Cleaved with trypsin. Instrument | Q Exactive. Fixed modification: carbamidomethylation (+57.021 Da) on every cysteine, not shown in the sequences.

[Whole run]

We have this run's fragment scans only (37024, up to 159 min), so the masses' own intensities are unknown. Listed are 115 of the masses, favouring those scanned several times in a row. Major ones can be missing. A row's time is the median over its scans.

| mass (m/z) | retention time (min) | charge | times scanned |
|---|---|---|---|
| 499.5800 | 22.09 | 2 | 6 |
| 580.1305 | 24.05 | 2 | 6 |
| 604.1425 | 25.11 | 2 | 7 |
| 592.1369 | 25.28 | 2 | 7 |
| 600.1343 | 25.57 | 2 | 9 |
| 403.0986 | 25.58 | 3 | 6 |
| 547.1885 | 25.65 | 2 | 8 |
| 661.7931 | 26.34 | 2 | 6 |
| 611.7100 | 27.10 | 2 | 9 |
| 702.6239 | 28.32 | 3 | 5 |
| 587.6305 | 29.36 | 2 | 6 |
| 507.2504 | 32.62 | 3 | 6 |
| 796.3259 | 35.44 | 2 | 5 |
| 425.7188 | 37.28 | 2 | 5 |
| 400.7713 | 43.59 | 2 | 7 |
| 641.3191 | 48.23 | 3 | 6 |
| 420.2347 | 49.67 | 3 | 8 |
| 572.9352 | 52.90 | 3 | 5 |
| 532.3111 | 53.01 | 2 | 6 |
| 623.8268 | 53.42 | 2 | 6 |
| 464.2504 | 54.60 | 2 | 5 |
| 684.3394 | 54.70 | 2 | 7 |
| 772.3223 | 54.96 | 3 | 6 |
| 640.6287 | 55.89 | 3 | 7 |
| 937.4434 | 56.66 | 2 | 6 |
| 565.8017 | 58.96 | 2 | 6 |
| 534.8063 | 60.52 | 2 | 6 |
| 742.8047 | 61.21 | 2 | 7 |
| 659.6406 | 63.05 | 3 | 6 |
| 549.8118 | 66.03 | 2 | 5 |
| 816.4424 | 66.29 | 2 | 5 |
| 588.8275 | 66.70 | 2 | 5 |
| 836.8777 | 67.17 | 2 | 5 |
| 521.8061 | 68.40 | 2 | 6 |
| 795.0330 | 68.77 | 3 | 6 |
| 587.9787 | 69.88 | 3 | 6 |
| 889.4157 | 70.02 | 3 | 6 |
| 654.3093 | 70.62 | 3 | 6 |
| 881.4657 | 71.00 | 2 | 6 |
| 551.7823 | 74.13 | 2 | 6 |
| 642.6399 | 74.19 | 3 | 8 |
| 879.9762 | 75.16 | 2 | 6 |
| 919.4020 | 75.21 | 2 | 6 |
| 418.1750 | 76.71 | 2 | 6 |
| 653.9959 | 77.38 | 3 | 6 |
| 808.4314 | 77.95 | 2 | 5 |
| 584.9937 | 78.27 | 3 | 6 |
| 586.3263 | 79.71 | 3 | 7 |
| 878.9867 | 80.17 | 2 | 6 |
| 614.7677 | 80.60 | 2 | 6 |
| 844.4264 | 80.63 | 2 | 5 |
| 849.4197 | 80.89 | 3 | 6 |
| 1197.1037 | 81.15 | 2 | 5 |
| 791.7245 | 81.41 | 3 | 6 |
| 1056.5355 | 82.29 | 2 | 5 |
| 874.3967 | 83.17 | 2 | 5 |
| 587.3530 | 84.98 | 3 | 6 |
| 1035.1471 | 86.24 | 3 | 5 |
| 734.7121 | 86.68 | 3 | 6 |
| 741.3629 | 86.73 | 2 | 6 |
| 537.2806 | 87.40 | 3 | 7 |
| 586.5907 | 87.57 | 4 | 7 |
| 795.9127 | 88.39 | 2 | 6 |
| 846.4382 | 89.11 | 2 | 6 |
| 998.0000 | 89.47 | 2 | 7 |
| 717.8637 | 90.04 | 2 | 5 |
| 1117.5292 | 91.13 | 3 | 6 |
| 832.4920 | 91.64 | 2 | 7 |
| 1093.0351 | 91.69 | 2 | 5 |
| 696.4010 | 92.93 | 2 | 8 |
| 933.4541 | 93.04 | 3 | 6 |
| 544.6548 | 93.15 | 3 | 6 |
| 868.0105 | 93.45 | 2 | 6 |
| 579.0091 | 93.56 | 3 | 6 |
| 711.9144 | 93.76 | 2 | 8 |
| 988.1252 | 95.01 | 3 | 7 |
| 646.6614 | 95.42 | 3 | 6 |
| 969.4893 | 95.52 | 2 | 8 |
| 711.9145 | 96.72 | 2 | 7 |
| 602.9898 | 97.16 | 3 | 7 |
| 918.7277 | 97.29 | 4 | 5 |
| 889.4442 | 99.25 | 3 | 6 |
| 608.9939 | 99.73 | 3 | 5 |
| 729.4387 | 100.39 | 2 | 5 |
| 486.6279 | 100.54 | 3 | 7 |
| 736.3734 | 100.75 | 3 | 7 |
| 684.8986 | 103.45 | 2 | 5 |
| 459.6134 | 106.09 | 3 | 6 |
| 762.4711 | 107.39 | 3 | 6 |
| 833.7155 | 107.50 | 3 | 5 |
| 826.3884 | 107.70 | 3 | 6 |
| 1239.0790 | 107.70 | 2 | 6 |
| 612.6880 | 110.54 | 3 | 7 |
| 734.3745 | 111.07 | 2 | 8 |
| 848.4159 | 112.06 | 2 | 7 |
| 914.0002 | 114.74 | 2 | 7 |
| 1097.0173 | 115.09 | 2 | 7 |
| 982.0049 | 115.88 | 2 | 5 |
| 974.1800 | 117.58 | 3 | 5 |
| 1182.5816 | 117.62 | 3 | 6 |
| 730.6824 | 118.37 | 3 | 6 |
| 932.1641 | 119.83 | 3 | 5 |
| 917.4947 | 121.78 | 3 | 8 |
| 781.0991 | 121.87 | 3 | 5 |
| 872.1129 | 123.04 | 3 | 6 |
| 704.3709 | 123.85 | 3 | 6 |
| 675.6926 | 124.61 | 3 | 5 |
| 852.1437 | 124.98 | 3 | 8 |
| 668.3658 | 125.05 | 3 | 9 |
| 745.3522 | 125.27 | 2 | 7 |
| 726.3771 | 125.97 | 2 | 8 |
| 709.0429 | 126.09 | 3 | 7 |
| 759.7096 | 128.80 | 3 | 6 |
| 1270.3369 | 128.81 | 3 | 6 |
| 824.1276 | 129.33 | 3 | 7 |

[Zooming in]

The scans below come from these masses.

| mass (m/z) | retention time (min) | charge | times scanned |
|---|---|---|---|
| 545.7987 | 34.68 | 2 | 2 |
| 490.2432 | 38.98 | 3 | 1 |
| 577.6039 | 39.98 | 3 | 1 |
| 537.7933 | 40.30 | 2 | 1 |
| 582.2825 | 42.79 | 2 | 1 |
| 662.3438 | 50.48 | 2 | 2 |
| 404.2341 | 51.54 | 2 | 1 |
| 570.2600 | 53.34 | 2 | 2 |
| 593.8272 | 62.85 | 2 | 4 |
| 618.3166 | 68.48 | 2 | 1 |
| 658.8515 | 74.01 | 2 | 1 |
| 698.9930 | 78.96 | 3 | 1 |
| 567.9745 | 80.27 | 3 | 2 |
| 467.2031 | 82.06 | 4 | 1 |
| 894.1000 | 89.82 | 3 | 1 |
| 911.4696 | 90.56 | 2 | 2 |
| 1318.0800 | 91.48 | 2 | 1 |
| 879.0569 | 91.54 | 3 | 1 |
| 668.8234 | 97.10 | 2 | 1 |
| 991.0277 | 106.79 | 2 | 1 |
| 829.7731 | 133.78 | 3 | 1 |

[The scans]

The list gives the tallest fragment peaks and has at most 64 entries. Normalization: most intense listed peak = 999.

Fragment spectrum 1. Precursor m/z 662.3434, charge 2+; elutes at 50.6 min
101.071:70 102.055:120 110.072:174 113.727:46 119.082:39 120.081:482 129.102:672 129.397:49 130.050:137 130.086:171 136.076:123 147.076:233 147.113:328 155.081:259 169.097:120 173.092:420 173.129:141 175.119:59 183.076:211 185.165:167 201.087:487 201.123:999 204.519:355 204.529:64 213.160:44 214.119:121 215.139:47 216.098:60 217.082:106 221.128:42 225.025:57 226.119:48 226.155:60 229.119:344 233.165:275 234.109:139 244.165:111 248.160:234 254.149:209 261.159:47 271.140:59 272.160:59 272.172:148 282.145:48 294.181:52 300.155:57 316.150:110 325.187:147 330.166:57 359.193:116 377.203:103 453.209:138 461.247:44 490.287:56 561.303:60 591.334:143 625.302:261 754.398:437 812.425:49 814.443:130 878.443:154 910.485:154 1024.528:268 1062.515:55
Interpreted peaks:
- y1 +K, 147.113
- y2 +T, 248.160
- y3 +E, 377.203
- y4 +I, 490.287
- y5 +T, 591.334
- y6 +Y, 754.398
- y8 +GV, 910.485
- y9 +N, 1024.528
- b2 +EA, 201.087
- b3 +V, 300.155
- y1-H2O, 129.102
- y1-NH3, 130.086
- y3-H2O, 359.193
- b2-H2O, 183.076
- b3-H2O, 282.145
- b5-H2O, 453.209
- a1, 102.055
- a2, 173.092
- a3, 272.160
- internal VNG, 271.140
- imm(Y), 136.076
What it could be:
1. EAVNGVYTIETK - confident

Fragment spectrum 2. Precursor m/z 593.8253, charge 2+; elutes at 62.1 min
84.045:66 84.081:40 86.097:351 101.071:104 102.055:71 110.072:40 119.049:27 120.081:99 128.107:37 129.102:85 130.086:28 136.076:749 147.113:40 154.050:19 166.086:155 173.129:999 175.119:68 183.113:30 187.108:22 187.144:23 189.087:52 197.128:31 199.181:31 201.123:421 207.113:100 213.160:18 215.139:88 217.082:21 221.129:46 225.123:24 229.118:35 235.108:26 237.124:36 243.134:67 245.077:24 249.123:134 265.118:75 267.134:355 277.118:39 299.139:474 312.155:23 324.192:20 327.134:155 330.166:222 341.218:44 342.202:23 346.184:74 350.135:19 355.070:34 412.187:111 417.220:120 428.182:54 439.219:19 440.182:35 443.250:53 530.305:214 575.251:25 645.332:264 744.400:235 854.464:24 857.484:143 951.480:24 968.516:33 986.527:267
Interpreted peaks:
- y1 +R, 175.119
- y3 +GN, 346.184
- y4 +A, 417.220
- y5 +I, 530.305
- y6 +D, 645.332
- y7 +V, 744.400
- y8 +L, 857.484
- y9 +E, 986.527
- b2 +TV, 201.123
- b3 +E, 330.166
- b4 +L, 443.250
- y9-H2O, 968.516
- b2-H2O, 183.113
- b3-H2O, 312.155
- a2, 173.129
- internal LV, 213.160
- internal EL-CO, 215.139
- internal EL-H2O, 225.123
- internal VE, 229.118
- internal EL, 243.134
- internal VEL-H2O, 324.192
- internal VEL, 342.202
- imm(E-H2O), 84.045
- imm(L/I), 86.097
- imm(E), 102.055
What it could be:
1. TVELVDIAGNR - confident

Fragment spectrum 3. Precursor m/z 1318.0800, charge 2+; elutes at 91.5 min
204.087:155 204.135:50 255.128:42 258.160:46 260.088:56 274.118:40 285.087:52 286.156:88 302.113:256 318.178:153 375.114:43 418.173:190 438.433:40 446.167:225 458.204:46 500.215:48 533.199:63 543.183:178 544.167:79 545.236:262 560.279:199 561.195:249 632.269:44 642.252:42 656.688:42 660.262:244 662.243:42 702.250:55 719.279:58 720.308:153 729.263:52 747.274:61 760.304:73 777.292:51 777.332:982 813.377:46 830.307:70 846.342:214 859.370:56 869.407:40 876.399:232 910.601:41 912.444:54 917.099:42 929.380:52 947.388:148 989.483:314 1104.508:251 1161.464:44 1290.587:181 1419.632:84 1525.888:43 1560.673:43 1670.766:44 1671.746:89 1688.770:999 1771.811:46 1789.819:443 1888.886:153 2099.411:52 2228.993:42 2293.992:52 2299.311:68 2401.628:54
Interpreted peaks:
- y2 +GK, 204.135
- y3 +N, 318.178
- y5 +NQ, 560.279
- y6 +C, 720.308
- y7 +G, 777.332
- y8 +V, 876.399
- y9 +L, 989.483
- y10 +D, 1104.508
- y11 +W, 1290.587
- y12 +E, 1419.632
- y15 +PTA, 1688.770
- y16 +T, 1789.819
- y17 +V, 1888.886
- b2 +WD, 302.113
- b4 +SG, 446.167
- b5 +D, 561.195
- b6 +W, 747.274
- b7 +V, 846.342
- b8 +T, 947.388
- y7-NH3, 760.304
- y8-NH3, 859.370
- y15-H2O, 1670.766
- y15-NH3, 1671.746
- y16-H2O, 1771.811
- y20-H2O, 2228.993
- b5-H2O, 543.183
- b6-H2O, 729.263
- b8-H2O, 929.380
- a2, 274.118
- a4, 418.173
- a5, 533.199
- a6, 719.279
- internal WV-CO, 258.160
- internal DSG, 260.088
- internal WV, 286.156
- internal DSGD, 375.114
- internal GDWV, 458.204
What it could be:
1. WDSGDWVTPTAEWDLVGCNQNGK - confident

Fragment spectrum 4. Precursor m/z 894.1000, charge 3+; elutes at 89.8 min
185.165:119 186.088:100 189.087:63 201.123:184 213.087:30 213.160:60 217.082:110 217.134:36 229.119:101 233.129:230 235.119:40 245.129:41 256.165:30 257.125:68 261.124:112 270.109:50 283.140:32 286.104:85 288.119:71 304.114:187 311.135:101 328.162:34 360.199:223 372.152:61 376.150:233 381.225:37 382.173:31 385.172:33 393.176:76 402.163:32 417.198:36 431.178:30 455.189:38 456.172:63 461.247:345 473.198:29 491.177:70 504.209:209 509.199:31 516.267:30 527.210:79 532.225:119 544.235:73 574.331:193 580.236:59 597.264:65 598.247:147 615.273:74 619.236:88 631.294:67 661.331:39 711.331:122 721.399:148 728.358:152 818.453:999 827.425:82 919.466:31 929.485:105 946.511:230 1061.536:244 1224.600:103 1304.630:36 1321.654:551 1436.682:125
Interpreted peaks:
- y3 +GQR, 360.199
- y4 +T, 461.247
- y5 +L, 574.331
- y6 +F, 721.399
- y7 +P, 818.453
- y8 +Q, 946.511
- y9 +D, 1061.536
- y10 +Y, 1224.600
- y11 +P, 1321.654
- y11++, 661.331
- y12 +D, 1436.682
- b2 +TD, 217.082
- b3 +A, 288.119
- b4 +N, 402.163
- b5 +A, 473.198
- b6 +A, 544.235
- b7 +A, 615.273
- b8 +L, 728.358
- b9 +V, 827.425
- y8-NH3, 929.485
- y11-NH3, 1304.630
- b3-H2O, 270.109
- b5-H2O, 455.189
- b5-NH3, 456.172
- b6-NH3, 527.210
- b7-H2O, 597.264
- b7-NH3, 598.247
- b8-NH3, 711.331
- a2, 189.087
- internal LV-CO, 185.165
- internal AN, 186.088
- internal VT, 201.123
- internal DP, 213.087
- internal LV, 213.160
- internal PF-CO, 217.134
- internal DI, 229.119
- internal PY-CO, 233.129
- internal PF, 245.129
- internal AAL, 256.165
- internal ANA, 257.125
- internal PY, 261.124
- internal TSD-H2O, 286.104
- internal TSD, 304.114
- internal ANAA, 328.162
- internal DANA, 372.152
- internal DPY, 376.150
- internal TSDI, 417.198
- internal SDID, 431.178
- internal DPYD, 491.177
- internal PYDQ, 504.209
What it could be:
1. TDANAAALVTSDIDPYDQPFLTGQR with an M+1 precursor - confident

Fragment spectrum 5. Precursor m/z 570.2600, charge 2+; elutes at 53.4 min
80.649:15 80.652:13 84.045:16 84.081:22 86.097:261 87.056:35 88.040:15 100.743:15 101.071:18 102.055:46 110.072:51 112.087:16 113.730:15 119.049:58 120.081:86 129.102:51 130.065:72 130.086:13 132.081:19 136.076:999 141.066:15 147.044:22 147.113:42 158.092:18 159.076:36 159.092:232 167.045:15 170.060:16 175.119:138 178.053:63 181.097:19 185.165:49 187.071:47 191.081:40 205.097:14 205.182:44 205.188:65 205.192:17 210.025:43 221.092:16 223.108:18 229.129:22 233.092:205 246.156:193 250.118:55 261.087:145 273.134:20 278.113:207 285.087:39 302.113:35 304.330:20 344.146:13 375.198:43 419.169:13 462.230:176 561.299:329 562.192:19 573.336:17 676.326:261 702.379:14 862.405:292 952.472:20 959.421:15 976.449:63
Interpreted peaks:
- y1 +R, 175.119
- y2 +A, 246.156
- y3 +E, 375.198
- y4 +S, 462.230
- y5 +V, 561.299
- y6 +D, 676.326
- y7 +W, 862.405
- y8 +N, 976.449
- b2 +YN, 278.113
- y1-NH3, 158.092
- y2-NH3, 229.129
- y4-NH3++, 223.108
- y8-NH3, 959.421
- b2-NH3, 261.087
- b4-NH3, 562.192
- a2, 250.118
- internal WD, 302.113
- imm(E-H2O), 84.045
- imm(N), 87.056
- imm(D), 88.040
- imm(E), 102.055
- imm(R-NH3), 112.087
- imm(Y), 136.076
- imm(W), 159.092
What it could be:
1. YNWDVSEAR - confident

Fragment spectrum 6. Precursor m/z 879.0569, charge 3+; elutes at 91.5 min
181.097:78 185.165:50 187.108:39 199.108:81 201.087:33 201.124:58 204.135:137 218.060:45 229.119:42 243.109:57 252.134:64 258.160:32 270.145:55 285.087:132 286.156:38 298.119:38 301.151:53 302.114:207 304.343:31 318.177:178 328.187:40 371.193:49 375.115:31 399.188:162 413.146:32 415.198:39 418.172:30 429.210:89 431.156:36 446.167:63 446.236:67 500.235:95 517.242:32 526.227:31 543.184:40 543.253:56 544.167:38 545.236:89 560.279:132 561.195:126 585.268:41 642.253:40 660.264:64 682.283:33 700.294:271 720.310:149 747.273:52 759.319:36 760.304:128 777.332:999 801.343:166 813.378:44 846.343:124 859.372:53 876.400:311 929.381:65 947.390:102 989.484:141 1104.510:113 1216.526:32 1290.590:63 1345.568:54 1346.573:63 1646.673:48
The same neutral mass as scan 3, at another charge and at about the same time. Recurring here: that scan's y3, y5, y6, y7, y8, y9, y10 and y11.
Interpreted peaks:
- y2 +GK, 204.135
- y3 +N, 318.177
- y4 +Q, 446.236
- y5 +N, 560.279
- y6 +C, 720.310
- y7 +G, 777.332
- y8 +V, 876.400
- y9 +L, 989.484
- y10 +D, 1104.510
- y11 +W, 1290.590
- b2 +WD, 302.114
- b4 +SG, 446.167
- b5 +D, 561.195
- b6 +W, 747.273
- b7 +V, 846.343
- b8 +T, 947.390
- b11 +PTA, 1216.526
- b12 +E, 1345.568
- b14 +WD, 1646.673
- y2-NH3, 187.108
- y3-NH3, 301.151
- y4-NH3, 429.210
- y5-NH3, 543.253
- y7-NH3, 760.304
- y8-NH3, 859.372
- b5-H2O, 543.184
- b8-H2O, 929.381
- a4, 418.172
- internal TP-H2O, 181.097
- internal TP, 199.108
- internal AE, 201.087
- internal VT, 201.124
- internal GC, 218.060
- internal DL, 229.119
- internal NQ, 243.109
- internal PTA-H2O, 252.134
- internal WV-CO, 258.160
- internal PTA, 270.145
- internal WV, 286.156
- internal DLV, 328.187
- internal TPTA, 371.193
- internal DSGD, 375.115
- internal PTAE, 399.188
- internal EWD-H2O, 413.146
- internal WDL, 415.198
- internal EWD, 431.156
- internal PTAEW, 585.268
- internal PTAEWD, 700.294
- b12 13C, 1346.573
What it could be:
1. WDSGDWVTPTAEWDLVGCNQNGK - confident

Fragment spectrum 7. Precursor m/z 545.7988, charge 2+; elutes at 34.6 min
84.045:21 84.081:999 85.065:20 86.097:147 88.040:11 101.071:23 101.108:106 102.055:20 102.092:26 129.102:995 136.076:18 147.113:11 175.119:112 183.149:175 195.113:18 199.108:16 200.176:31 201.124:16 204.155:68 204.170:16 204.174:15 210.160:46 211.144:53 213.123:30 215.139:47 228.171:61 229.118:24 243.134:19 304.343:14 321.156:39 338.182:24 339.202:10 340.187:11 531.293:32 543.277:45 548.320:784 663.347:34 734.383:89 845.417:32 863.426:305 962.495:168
Interpreted peaks:
- y1 +R, 175.119
- y4 +LIM[Oxidation], 548.320
- y5 +D, 663.347
- y6 +A, 734.383
- y7 +E, 863.426
- y8 +V, 962.495
- b2 +KV, 228.171
- b5 +EAD, 543.277
- y4-NH3, 531.293
- y7-H2O, 845.417
- b2-H2O, 210.160
- b2-NH3, 211.144
- b3-H2O, 339.202
- b3-NH3, 340.187
- a1, 101.108
- a2, 200.176
- internal VE-CO, 201.124
- internal VE, 229.118
- imm(E-H2O), 84.045
- imm(K-NH3), 84.081
- imm(L/I), 86.097
- imm(D), 88.040
- imm(E), 102.055
What it could be:
1. KVEADLIM[Oxidation]R - leaning

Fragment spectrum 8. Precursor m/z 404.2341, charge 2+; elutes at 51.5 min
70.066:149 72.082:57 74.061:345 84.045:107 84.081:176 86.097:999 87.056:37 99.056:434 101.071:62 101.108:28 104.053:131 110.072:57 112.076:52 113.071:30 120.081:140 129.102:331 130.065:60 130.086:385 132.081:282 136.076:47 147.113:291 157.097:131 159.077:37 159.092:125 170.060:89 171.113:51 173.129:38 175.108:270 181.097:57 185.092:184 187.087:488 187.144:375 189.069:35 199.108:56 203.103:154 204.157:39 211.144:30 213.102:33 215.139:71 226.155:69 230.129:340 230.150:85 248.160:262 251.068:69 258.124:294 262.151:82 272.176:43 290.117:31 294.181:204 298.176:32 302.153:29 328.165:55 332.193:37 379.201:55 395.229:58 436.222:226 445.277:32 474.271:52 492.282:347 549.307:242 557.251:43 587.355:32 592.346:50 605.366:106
Interpreted peaks:
- y1 +K, 147.113
- y2 +F, 294.181
- y3 +T, 395.229
- y4 +P, 492.282
- y5 +L, 605.366
- b2 +TT, 203.103
- y1-H2O, 129.102
- y1-NH3, 130.086
- y4-H2O, 474.271
- y5-H2O, 587.355
- b2-H2O, 185.092
- b3-H2O, 298.176
- a1, 74.061
- a2, 175.108
- internal PT-CO, 171.113
- internal PT-H2O, 181.097
- internal TL-CO, 187.144
- internal PT, 199.108
- internal LP, 211.144
- internal TL, 215.139
- imm(P), 70.066
- imm(K-NH3), 84.081
- imm(L/I), 86.097
- imm(K), 101.108
- imm(F), 120.081
What it could be:
1. TTLPTFK - confident

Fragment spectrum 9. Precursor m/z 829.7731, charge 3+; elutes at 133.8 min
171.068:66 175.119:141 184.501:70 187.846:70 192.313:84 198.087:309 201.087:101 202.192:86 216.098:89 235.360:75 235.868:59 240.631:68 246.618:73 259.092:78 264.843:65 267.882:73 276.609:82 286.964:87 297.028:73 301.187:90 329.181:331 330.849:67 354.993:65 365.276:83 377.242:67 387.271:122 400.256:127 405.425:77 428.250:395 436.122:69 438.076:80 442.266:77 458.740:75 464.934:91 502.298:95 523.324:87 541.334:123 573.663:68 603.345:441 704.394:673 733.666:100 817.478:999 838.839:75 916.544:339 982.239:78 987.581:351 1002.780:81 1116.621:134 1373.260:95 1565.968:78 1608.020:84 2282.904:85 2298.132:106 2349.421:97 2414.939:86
Interpreted peaks:
- y1 +R, 175.119
- y3 +VL, 387.271
- y4 +D, 502.298
- y5 +T, 603.345
- y6 +T, 704.394
- y7 +I, 817.478
- y8 +V, 916.544
- y9 +A, 987.581
- y10 +E, 1116.621
- b3 +GSA, 216.098
- b4 +L, 329.181
- b5 +V, 428.250
- b6 +I, 541.334
- b3-H2O, 198.087
- b6-H2O, 523.324
- a4, 301.187
- a5, 400.256
- internal AE, 201.087
- internal EE, 259.092
What it could be:
1. GSALVILAEGAEEMEAVITTDVLR - confident

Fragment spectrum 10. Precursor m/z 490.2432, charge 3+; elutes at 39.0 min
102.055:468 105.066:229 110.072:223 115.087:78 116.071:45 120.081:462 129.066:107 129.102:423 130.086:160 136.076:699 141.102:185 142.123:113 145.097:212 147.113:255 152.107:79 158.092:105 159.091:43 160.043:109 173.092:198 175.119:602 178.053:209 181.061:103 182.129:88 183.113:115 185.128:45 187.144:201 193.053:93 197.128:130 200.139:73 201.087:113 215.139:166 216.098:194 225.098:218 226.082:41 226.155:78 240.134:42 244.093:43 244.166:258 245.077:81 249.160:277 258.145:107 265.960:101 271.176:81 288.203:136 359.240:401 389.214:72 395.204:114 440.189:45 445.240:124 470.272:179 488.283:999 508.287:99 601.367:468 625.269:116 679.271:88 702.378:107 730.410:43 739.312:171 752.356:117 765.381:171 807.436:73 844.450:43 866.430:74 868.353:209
Interpreted peaks:
- y1 +R, 175.119
- y2 +L, 288.203
- y3 +A, 359.240
- y4 +E, 488.283
- y5 +I, 601.367
- y6 +E, 730.410
- y7 +N, 844.450
- b2 +SQ, 216.098
- b4 +SH, 440.189
- b6 +GQ, 625.269
- b7 +N, 739.312
- b8 +E, 868.353
- y1-NH3, 158.092
- y2-NH3, 271.176
- y4-H2O, 470.272
- imm(E), 102.055
- imm(H), 110.072
What it could be:
1. SQSHGQNEIEALR - confident

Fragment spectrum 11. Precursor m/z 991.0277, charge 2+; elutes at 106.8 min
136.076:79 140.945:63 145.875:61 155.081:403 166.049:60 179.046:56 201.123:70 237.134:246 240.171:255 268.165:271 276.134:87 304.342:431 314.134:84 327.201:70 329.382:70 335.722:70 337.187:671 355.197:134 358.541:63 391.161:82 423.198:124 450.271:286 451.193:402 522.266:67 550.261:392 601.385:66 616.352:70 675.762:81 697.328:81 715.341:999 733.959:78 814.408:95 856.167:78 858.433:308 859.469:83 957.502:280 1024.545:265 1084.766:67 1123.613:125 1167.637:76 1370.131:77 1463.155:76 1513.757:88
Interpreted peaks:
- y6, 715.341
- y7 +V, 814.408
- y9 +PL, 1024.545
- y10 +V, 1123.613
- y13 +FQD, 1513.757
- b2 +PG, 155.081
- b3 +I, 268.165
- b4 +S, 355.197
- b8, 858.433
- b9 +V, 957.502
- b11 +PL, 1167.637
- y6-H2O, 697.328
- b4-H2O, 337.187
- b5-H2O, 450.271
- a3, 240.171
- a4, 327.201
- internal IS, 201.123
- internal HV, 237.134
- internal FQ, 276.134
- internal PTD, 314.134
- internal FQD, 391.161
- internal PTDH, 451.193
- internal PTDHV, 550.261
What it could be:
1. PGISIFQDVPLVPTDHVF - fairly confident

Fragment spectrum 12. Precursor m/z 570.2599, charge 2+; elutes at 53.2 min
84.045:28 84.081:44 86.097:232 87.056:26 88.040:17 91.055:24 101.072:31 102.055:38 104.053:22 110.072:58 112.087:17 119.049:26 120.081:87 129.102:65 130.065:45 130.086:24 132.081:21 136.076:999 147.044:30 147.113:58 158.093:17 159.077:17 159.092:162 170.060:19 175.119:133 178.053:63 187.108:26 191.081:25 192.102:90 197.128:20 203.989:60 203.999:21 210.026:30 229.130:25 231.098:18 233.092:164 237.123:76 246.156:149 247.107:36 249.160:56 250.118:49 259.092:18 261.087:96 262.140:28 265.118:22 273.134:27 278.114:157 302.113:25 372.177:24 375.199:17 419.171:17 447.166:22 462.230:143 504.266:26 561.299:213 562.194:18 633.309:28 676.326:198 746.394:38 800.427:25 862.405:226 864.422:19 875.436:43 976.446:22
The same precursor as scan 5 and at about the same time. Shared peaks include scan 5's y1, y2, y3, y4, y5, y6, y7 and y8.
Interpreted peaks:
- y1 +R, 175.119
- y2 +A, 246.156
- y3 +E, 375.199
- y4 +S, 462.230
- y5 +V, 561.299
- y6 +D, 676.326
- y7 +W, 862.405
- y8 +N, 976.446
- b2 +YN, 278.114
- y1-NH3, 158.093
- y2-NH3, 229.130
- b2-NH3, 261.087
- b3-NH3, 447.166
- b4-NH3, 562.194
- a2, 250.118
- internal VS, 187.108
- internal WD, 302.113
- imm(E-H2O), 84.045
- imm(N), 87.056
- imm(D), 88.040
- imm(E), 102.055
- imm(R-NH3), 112.087
- imm(Y), 136.076
- imm(W), 159.092
What it could be:
1. YNWDVSEAR - confident

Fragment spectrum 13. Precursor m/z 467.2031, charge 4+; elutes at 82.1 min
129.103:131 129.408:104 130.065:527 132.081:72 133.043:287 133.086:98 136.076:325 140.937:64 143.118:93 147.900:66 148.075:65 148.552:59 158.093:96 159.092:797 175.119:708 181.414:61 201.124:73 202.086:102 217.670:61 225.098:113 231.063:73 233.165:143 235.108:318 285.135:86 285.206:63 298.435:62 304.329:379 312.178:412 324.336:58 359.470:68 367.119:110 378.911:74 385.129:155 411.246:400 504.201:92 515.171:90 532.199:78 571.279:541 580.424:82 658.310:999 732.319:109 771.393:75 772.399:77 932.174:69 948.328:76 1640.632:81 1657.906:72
Interpreted peaks:
- y1 +R, 175.119
- y2 +H, 312.178
- y3 +V, 411.246
- y4 +C, 571.279
- y5 +S, 658.310
- y6 +L, 771.393
- b3 +CSH, 385.129
- b4 +F, 532.199
- b7 +WDD, 948.328
- y1-NH3, 158.093
- b3-H2O, 367.119
- a1, 133.043
- a4, 504.201
- internal LS, 201.124
- internal SH, 225.098
- internal DD, 231.063
- internal HF, 285.135
- imm(W), 159.092
What it could be:
1. CSHFWDDFLSCVHR - confident

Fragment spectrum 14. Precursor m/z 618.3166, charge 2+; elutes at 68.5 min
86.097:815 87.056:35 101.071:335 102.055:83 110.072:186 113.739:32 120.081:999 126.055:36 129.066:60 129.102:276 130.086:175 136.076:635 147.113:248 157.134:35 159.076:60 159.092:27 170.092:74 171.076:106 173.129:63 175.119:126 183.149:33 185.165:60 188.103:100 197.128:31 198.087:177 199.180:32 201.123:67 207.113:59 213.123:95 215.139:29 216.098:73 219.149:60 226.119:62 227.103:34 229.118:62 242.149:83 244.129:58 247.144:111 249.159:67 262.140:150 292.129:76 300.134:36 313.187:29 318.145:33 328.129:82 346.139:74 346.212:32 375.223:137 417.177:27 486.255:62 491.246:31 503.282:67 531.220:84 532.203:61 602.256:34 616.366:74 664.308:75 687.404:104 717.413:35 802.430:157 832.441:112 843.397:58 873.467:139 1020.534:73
Interpreted peaks:
- y1 +K, 147.113
- y2 +D, 262.140
- y3 +L, 375.223
- y4 +Q, 503.282
- y5 +L, 616.366
- y6 +A, 687.404
- y7 +D, 802.430
- y8 +A, 873.467
- y9 +F, 1020.534
- b2 +QS, 216.098
- y1-H2O, 129.102
- y1-NH3, 130.086
- y2-H2O, 244.129
- y4-NH3, 486.255
- b2-H2O, 198.087
- b3-NH3, 346.139
- b4-NH3, 417.177
- b5-H2O, 531.220
- b5-NH3, 532.203
- b6-H2O, 602.256
- b8-H2O, 843.397
- a1, 101.071
- a2, 188.103
- internal LD-CO, 201.123
- internal LD, 229.118
- internal LQ, 242.149
- internal ALQ, 313.187
- imm(L/I), 86.097
- imm(F), 120.081
What it could be:
1. QSFADALQLDK - confident

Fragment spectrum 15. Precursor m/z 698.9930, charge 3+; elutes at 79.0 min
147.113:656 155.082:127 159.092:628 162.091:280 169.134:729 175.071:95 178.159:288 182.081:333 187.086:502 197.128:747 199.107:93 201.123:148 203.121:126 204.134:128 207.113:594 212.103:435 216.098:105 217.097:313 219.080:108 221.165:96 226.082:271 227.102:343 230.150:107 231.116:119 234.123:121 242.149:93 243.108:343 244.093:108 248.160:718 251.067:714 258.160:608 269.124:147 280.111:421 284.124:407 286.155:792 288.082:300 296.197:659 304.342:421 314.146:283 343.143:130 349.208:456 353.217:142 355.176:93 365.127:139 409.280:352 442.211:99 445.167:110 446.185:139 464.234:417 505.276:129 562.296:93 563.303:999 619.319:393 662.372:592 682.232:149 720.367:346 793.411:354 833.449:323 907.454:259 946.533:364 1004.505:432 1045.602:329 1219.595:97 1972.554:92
Interpreted peaks:
- y1 +K, 147.113
- y2 +T, 248.160
- y3 +T, 349.208
- y4 +D, 464.234
- y5 +V, 563.303
- y6 +V, 662.372
- y7 +M, 793.411
- y8 +N, 907.454
- y9 +P, 1004.505
- y12 +GTG, 1219.595
- b2 +VW, 286.155
- b3 +C, 446.185
- y2-H2O, 230.150
- a2, 258.160
- internal GTG, 216.098
- internal GPN, 269.124
- internal GPE, 284.124
- internal PNM, 343.143
- internal CFG, 365.127
- internal PNMV, 442.211
- imm(W), 159.092
What it could be:
1. VWCFGPEGTGPNMVVDTTK - confident

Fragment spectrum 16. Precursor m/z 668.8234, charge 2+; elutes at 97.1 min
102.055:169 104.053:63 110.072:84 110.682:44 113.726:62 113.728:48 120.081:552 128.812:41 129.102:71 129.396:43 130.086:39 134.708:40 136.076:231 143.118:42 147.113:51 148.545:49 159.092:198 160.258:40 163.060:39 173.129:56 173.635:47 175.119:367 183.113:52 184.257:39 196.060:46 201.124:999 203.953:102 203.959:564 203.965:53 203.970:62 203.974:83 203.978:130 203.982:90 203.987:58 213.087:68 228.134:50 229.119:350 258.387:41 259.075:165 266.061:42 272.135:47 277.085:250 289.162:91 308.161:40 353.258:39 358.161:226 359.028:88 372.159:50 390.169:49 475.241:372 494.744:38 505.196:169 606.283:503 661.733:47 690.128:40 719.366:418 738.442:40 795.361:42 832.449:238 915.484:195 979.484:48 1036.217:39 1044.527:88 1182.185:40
Interpreted peaks:
- y1 +R, 175.119
- y2 +N, 289.162
- y3 +W, 475.241
- y4 +M, 606.283
- y5 +L, 719.366
- y6 +L, 832.449
- y7 +M[Oxidation], 979.484
- b2 +DL, 229.119
- b3 +E, 358.161
- b4 +M[Oxidation], 505.196
- y2-NH3, 272.135
- y7-CH4SO, 915.484
- y8-CH4SO, 1044.527
- a2, 201.124
- internal EM[Oxidation]-H2O, 259.075
- internal EM[Oxidation], 277.085
- internal LEM[Oxidation]-H2O, 372.159
- internal LEM[Oxidation], 390.169
- imm(E), 102.055
- imm(M), 104.053
- imm(W), 159.092
What it could be:
1. DLEM[Oxidation]LLMWNR - confident

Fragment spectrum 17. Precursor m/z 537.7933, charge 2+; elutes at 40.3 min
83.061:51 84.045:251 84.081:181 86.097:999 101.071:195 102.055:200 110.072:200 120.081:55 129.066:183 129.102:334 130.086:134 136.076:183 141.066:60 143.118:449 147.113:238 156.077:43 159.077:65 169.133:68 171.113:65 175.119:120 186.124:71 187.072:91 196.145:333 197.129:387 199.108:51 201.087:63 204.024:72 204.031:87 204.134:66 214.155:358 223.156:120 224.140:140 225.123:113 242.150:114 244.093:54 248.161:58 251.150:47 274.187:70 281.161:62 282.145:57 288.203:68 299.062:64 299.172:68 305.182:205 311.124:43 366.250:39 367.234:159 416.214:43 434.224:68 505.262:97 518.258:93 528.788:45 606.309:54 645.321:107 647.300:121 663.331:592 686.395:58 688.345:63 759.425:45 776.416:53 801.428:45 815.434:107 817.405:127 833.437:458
Interpreted peaks:
- y1 +K, 147.113
- y2 +T, 248.161
- y3 +G, 305.182
- y4 +E, 434.224
- y5 +A, 505.262
- y6 +T, 606.309
- y7 +G, 663.331
- y8 +I, 776.416
- y9 +G, 833.437
- b2 +QL, 242.150
- b3 +G, 299.172
- y1-H2O, 129.102
- y1-NH3, 130.086
- y4-H2O, 416.214
- y7-H2O, 645.321
- b2-H2O, 224.140
- b2-NH3, 225.123
- b3-H2O, 281.161
- b3-NH3, 282.145
- a1, 101.071
- a2, 214.155
- prec-H2O++, 528.788
- internal GT-H2O, 141.066
- internal LG-CO, 143.118
- internal GT, 159.077
- internal LG, 171.113
- internal EG, 187.072
- internal AE, 201.087
- imm(E-H2O), 84.045
- imm(K-NH3), 84.081
- imm(L/I), 86.097
- imm(E), 102.055
What it could be:
1. QLGIGTAEGTK - confident

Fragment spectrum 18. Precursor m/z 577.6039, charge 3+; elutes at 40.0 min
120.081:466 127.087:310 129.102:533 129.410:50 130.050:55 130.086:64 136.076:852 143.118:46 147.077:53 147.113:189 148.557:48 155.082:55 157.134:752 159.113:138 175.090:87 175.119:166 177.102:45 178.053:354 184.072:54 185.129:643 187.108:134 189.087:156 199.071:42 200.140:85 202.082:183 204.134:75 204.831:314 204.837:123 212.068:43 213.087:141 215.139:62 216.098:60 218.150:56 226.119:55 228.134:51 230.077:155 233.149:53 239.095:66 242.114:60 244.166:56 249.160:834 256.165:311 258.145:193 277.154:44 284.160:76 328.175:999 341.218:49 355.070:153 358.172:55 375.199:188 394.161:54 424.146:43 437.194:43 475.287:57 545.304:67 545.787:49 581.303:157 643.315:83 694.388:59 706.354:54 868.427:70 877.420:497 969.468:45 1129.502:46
Interpreted peaks:
- y1 +K, 147.113
- y2 +G, 204.134
- y4 +GN, 375.199
- y6 +GI, 545.304
- y9 +GEH, 868.427
- y10 +T, 969.468
- y11 +C, 1129.502
- b2 +AL, 185.129
- b3 +A, 256.165
- y1-H2O, 129.102
- y1-NH3, 130.086
- y2-NH3, 187.108
- y4-NH3, 358.172
- a2, 157.134
- internal GGT, 216.098
- internal GIG, 228.134
What it could be:
1. ALAMGGTCTGEHGIGNGK - confident

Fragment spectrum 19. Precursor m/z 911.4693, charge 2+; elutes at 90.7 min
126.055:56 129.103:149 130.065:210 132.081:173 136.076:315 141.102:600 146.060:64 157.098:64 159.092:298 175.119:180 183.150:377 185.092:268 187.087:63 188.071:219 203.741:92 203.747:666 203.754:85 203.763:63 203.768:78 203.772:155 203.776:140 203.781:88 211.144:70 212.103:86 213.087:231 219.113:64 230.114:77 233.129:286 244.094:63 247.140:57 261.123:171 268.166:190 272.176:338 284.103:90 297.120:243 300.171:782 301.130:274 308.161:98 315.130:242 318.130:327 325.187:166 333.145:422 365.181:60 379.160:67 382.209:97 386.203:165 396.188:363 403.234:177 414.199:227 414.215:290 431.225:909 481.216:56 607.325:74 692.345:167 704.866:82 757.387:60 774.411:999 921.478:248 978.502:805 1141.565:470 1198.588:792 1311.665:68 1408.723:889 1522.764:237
Interpreted peaks:
- y1 +R, 175.119
- y7, 774.411
- y8 +F, 921.478
- y9 +G, 978.502
- y10 +Y, 1141.565
- y11 +G, 1198.588
- y12 +L, 1311.665
- y13 +P, 1408.723
- y13++, 704.866
- y14 +N, 1522.764
- b2 +IW, 300.171
- b3 +N, 414.215
- y7-NH3, 757.387
- b5-NH3, 607.325
- a2, 272.176
- internal PS-CO, 157.098
- internal PL-CO, 183.150
- internal PS, 185.092
- internal PL, 211.144
- internal NP, 212.103
- internal PLG, 268.166
- internal WN, 301.130
- internal NPL, 325.187
- internal NPLG, 382.209
- imm(Y), 136.076
- imm(W), 159.092
What it could be:
1. IWNPLGYGFPSSSIQR - confident

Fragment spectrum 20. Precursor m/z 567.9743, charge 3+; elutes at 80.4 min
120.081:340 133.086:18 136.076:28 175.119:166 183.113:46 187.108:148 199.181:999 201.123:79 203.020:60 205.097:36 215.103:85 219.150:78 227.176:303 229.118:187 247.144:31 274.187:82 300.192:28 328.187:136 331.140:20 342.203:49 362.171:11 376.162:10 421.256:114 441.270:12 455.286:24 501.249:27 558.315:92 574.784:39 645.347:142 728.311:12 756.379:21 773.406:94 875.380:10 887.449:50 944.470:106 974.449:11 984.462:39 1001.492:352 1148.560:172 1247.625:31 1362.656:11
Interpreted peaks:
- y1 +R, 175.119
- y2 +V, 274.187
- y3 +F, 421.256
- y4 +H, 558.315
- y5 +S, 645.347
- y6 +Q, 773.406
- y7 +N, 887.449
- y8 +G, 944.470
- y9 +G, 1001.492
- y9++, 501.249
- y10 +F, 1148.560
- y10++, 574.784
- y11 +V, 1247.625
- y12 +D, 1362.656
- b2 +LI, 227.176
- b4 +LD, 455.286
- y6-NH3, 756.379
- y9-NH3, 984.462
- a2, 199.181
- internal DV-CO, 187.108
- internal LD-CO, 201.123
- internal FG, 205.097
- internal DV, 215.103
- internal VF-CO, 219.150
- internal LD, 229.118
- internal VF, 247.144
- internal LDV, 328.187
- internal ILD, 342.203
- internal DVF, 362.171
- internal FGGN, 376.162
- internal ILDV, 441.270
- imm(F), 120.081
What it could be:
1. LILDVFGGNQSHFVR - confident

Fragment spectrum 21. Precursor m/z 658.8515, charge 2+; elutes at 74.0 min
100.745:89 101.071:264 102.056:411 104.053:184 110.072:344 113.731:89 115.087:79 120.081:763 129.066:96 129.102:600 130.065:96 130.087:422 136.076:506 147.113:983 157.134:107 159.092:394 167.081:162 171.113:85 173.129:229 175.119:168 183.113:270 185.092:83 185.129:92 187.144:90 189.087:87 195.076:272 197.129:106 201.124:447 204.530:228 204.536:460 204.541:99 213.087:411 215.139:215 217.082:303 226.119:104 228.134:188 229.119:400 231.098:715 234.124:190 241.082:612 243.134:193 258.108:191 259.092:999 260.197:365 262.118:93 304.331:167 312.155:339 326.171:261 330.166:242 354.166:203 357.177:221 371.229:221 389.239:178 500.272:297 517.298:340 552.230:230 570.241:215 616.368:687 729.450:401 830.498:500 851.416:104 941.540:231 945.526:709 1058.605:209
Interpreted peaks:
- y1 +K, 147.113
- y2 +I, 260.197
- y3 +E, 389.239
- y4 +Q, 517.298
- y5 +V, 616.368
- y6 +L, 729.450
- y7 +T, 830.498
- y8 +D, 945.526
- y9 +I, 1058.605
- b2 +EE, 259.092
- y1-H2O, 129.102
- y1-NH3, 130.087
- y3-H2O, 371.229
- y4-NH3, 500.272
- b2-H2O, 241.082
- b3-H2O, 354.166
- b5-H2O, 570.241
- a1, 102.056
- a2, 231.098
- internal TL-CO, 187.144
- internal DT-CO, 189.087
- internal TL-H2O, 197.129
- internal ID-CO, 201.124
- internal TL, 215.139
- internal DT, 217.082
- internal VQ, 228.134
- internal ID, 229.119
- internal EI, 243.134
- internal QE, 258.108
- internal IDT-H2O, 312.155
- internal IDT, 330.166
- internal VQE, 357.177
- imm(Q), 101.071
What it could be:
1. EEIDTLVQEIK - confident

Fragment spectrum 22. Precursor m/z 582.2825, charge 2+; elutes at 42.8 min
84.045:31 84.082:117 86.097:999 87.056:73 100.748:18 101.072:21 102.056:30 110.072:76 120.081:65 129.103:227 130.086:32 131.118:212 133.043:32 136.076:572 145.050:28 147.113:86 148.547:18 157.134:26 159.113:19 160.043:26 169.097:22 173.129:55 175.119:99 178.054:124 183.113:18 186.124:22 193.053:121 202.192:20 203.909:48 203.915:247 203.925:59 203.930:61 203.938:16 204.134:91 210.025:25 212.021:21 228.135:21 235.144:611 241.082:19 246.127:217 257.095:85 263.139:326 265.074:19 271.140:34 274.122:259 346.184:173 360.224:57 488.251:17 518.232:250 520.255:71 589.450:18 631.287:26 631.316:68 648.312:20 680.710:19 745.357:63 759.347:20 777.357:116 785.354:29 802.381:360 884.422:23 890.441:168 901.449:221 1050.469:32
Interpreted peaks:
- y1 +K, 147.113
- y2 +G, 204.134
- y4 +GV, 360.224
- y5 +C, 520.255
- y6 +Q, 648.312
- y7 +E, 777.357
- y8 +I, 890.441
- y9 +C, 1050.469
- b2 +IC, 274.122
- y1-H2O, 129.103
- y1-NH3, 130.086
- y2-H2O, 186.124
- y6-NH3, 631.287
- y7-H2O, 759.347
- a2, 246.127
- imm(E-H2O), 84.045
- imm(K-NH3), 84.082
- imm(L/I), 86.097
- imm(Q), 101.072
- imm(E), 102.056
- imm(C(cam)), 133.043
What it could be:
1. ICIEQCGVGK - confident
Further peaks fit a co-eluting peptide: VYVGNLGDNGR (2+), giving y1 175.119, b2 263.139, y3 346.184, y5 518.232, y6 631.316, y7 745.357, y8 802.381, y9 901.449

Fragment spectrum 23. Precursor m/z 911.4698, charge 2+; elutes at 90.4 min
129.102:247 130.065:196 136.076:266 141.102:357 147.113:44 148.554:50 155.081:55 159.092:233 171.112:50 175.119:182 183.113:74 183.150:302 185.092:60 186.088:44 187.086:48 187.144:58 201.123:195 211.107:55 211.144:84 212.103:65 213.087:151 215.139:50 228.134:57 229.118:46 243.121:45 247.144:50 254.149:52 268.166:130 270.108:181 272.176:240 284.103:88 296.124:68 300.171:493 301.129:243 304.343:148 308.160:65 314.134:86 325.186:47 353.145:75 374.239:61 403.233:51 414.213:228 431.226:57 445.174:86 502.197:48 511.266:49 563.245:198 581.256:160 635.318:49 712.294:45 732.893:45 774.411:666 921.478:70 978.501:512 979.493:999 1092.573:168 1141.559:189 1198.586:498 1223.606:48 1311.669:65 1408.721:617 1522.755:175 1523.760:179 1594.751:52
Same precursor as scan 19 and at about the same time. Shared peaks include that scan's y7, y8, y9, y10, y11, y12, y13 and y14.
Interpreted peaks:
- y1 +R, 175.119
- y7, 774.411
- y8 +F, 921.478
- y9 +G, 978.501
- y10 +Y, 1141.559
- y11 +G, 1198.586
- y12 +L, 1311.669
- y13 +P, 1408.721
- y14 +N, 1522.755
- b2 +IW, 300.171
- b3 +N, 414.213
- b4 +P, 511.266
- a2, 272.176
- internal LG, 171.112
- internal SI-H2O, 183.113
- internal PL-CO, 183.150
- internal PS, 185.092
- internal SI, 201.123
- internal PL, 211.144
- internal NP, 212.103
- internal PLG, 268.166
- internal WN, 301.129
- internal NPL, 325.186
- internal PLGY, 431.226
- internal PLGYGF, 635.318
- imm(Y), 136.076
- imm(W), 159.092
- y14 13C, 1523.760
What it could be:
1. IWNPLGYGFPSSSIQR - confident

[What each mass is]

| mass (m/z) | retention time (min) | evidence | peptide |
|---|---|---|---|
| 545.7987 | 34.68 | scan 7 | KVEADLIM[Oxidation]R (uncertain) |
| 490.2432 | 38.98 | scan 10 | SQSHGQNEIEALR |
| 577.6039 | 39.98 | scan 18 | ALAMGGTCTGEHGIGNGK |
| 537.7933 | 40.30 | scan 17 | QLGIGTAEGTK |
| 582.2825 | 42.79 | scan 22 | ICIEQCGVGK |
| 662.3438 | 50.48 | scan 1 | EAVNGVYTIETK |
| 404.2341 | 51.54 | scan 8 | TTLPTFK |
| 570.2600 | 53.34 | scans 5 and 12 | YNWDVSEAR |
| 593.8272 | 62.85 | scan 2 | TVELVDIAGNR |
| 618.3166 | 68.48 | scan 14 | QSFADALQLDK |
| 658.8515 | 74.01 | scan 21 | EEIDTLVQEIK |
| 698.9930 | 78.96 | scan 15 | VWCFGPEGTGPNMVVDTTK |
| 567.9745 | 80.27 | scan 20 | LILDVFGGNQSHFVR |
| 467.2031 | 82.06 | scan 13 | CSHFWDDFLSCVHR |
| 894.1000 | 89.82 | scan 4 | TDANAAALVTSDIDPYDQPFLTGQR with an M+1 precursor |
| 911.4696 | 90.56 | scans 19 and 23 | IWNPLGYGFPSSSIQR |
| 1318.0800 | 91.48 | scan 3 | WDSGDWVTPTAEWDLVGCNQNGK |
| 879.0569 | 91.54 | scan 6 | WDSGDWVTPTAEWDLVGCNQNGK |
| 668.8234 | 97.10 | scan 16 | DLEM[Oxidation]LLMWNR |
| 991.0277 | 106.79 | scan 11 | PGISIFQDVPLVPTDHVF |
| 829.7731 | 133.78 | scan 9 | GSALVILAEGAEEMEAVITTDVLR |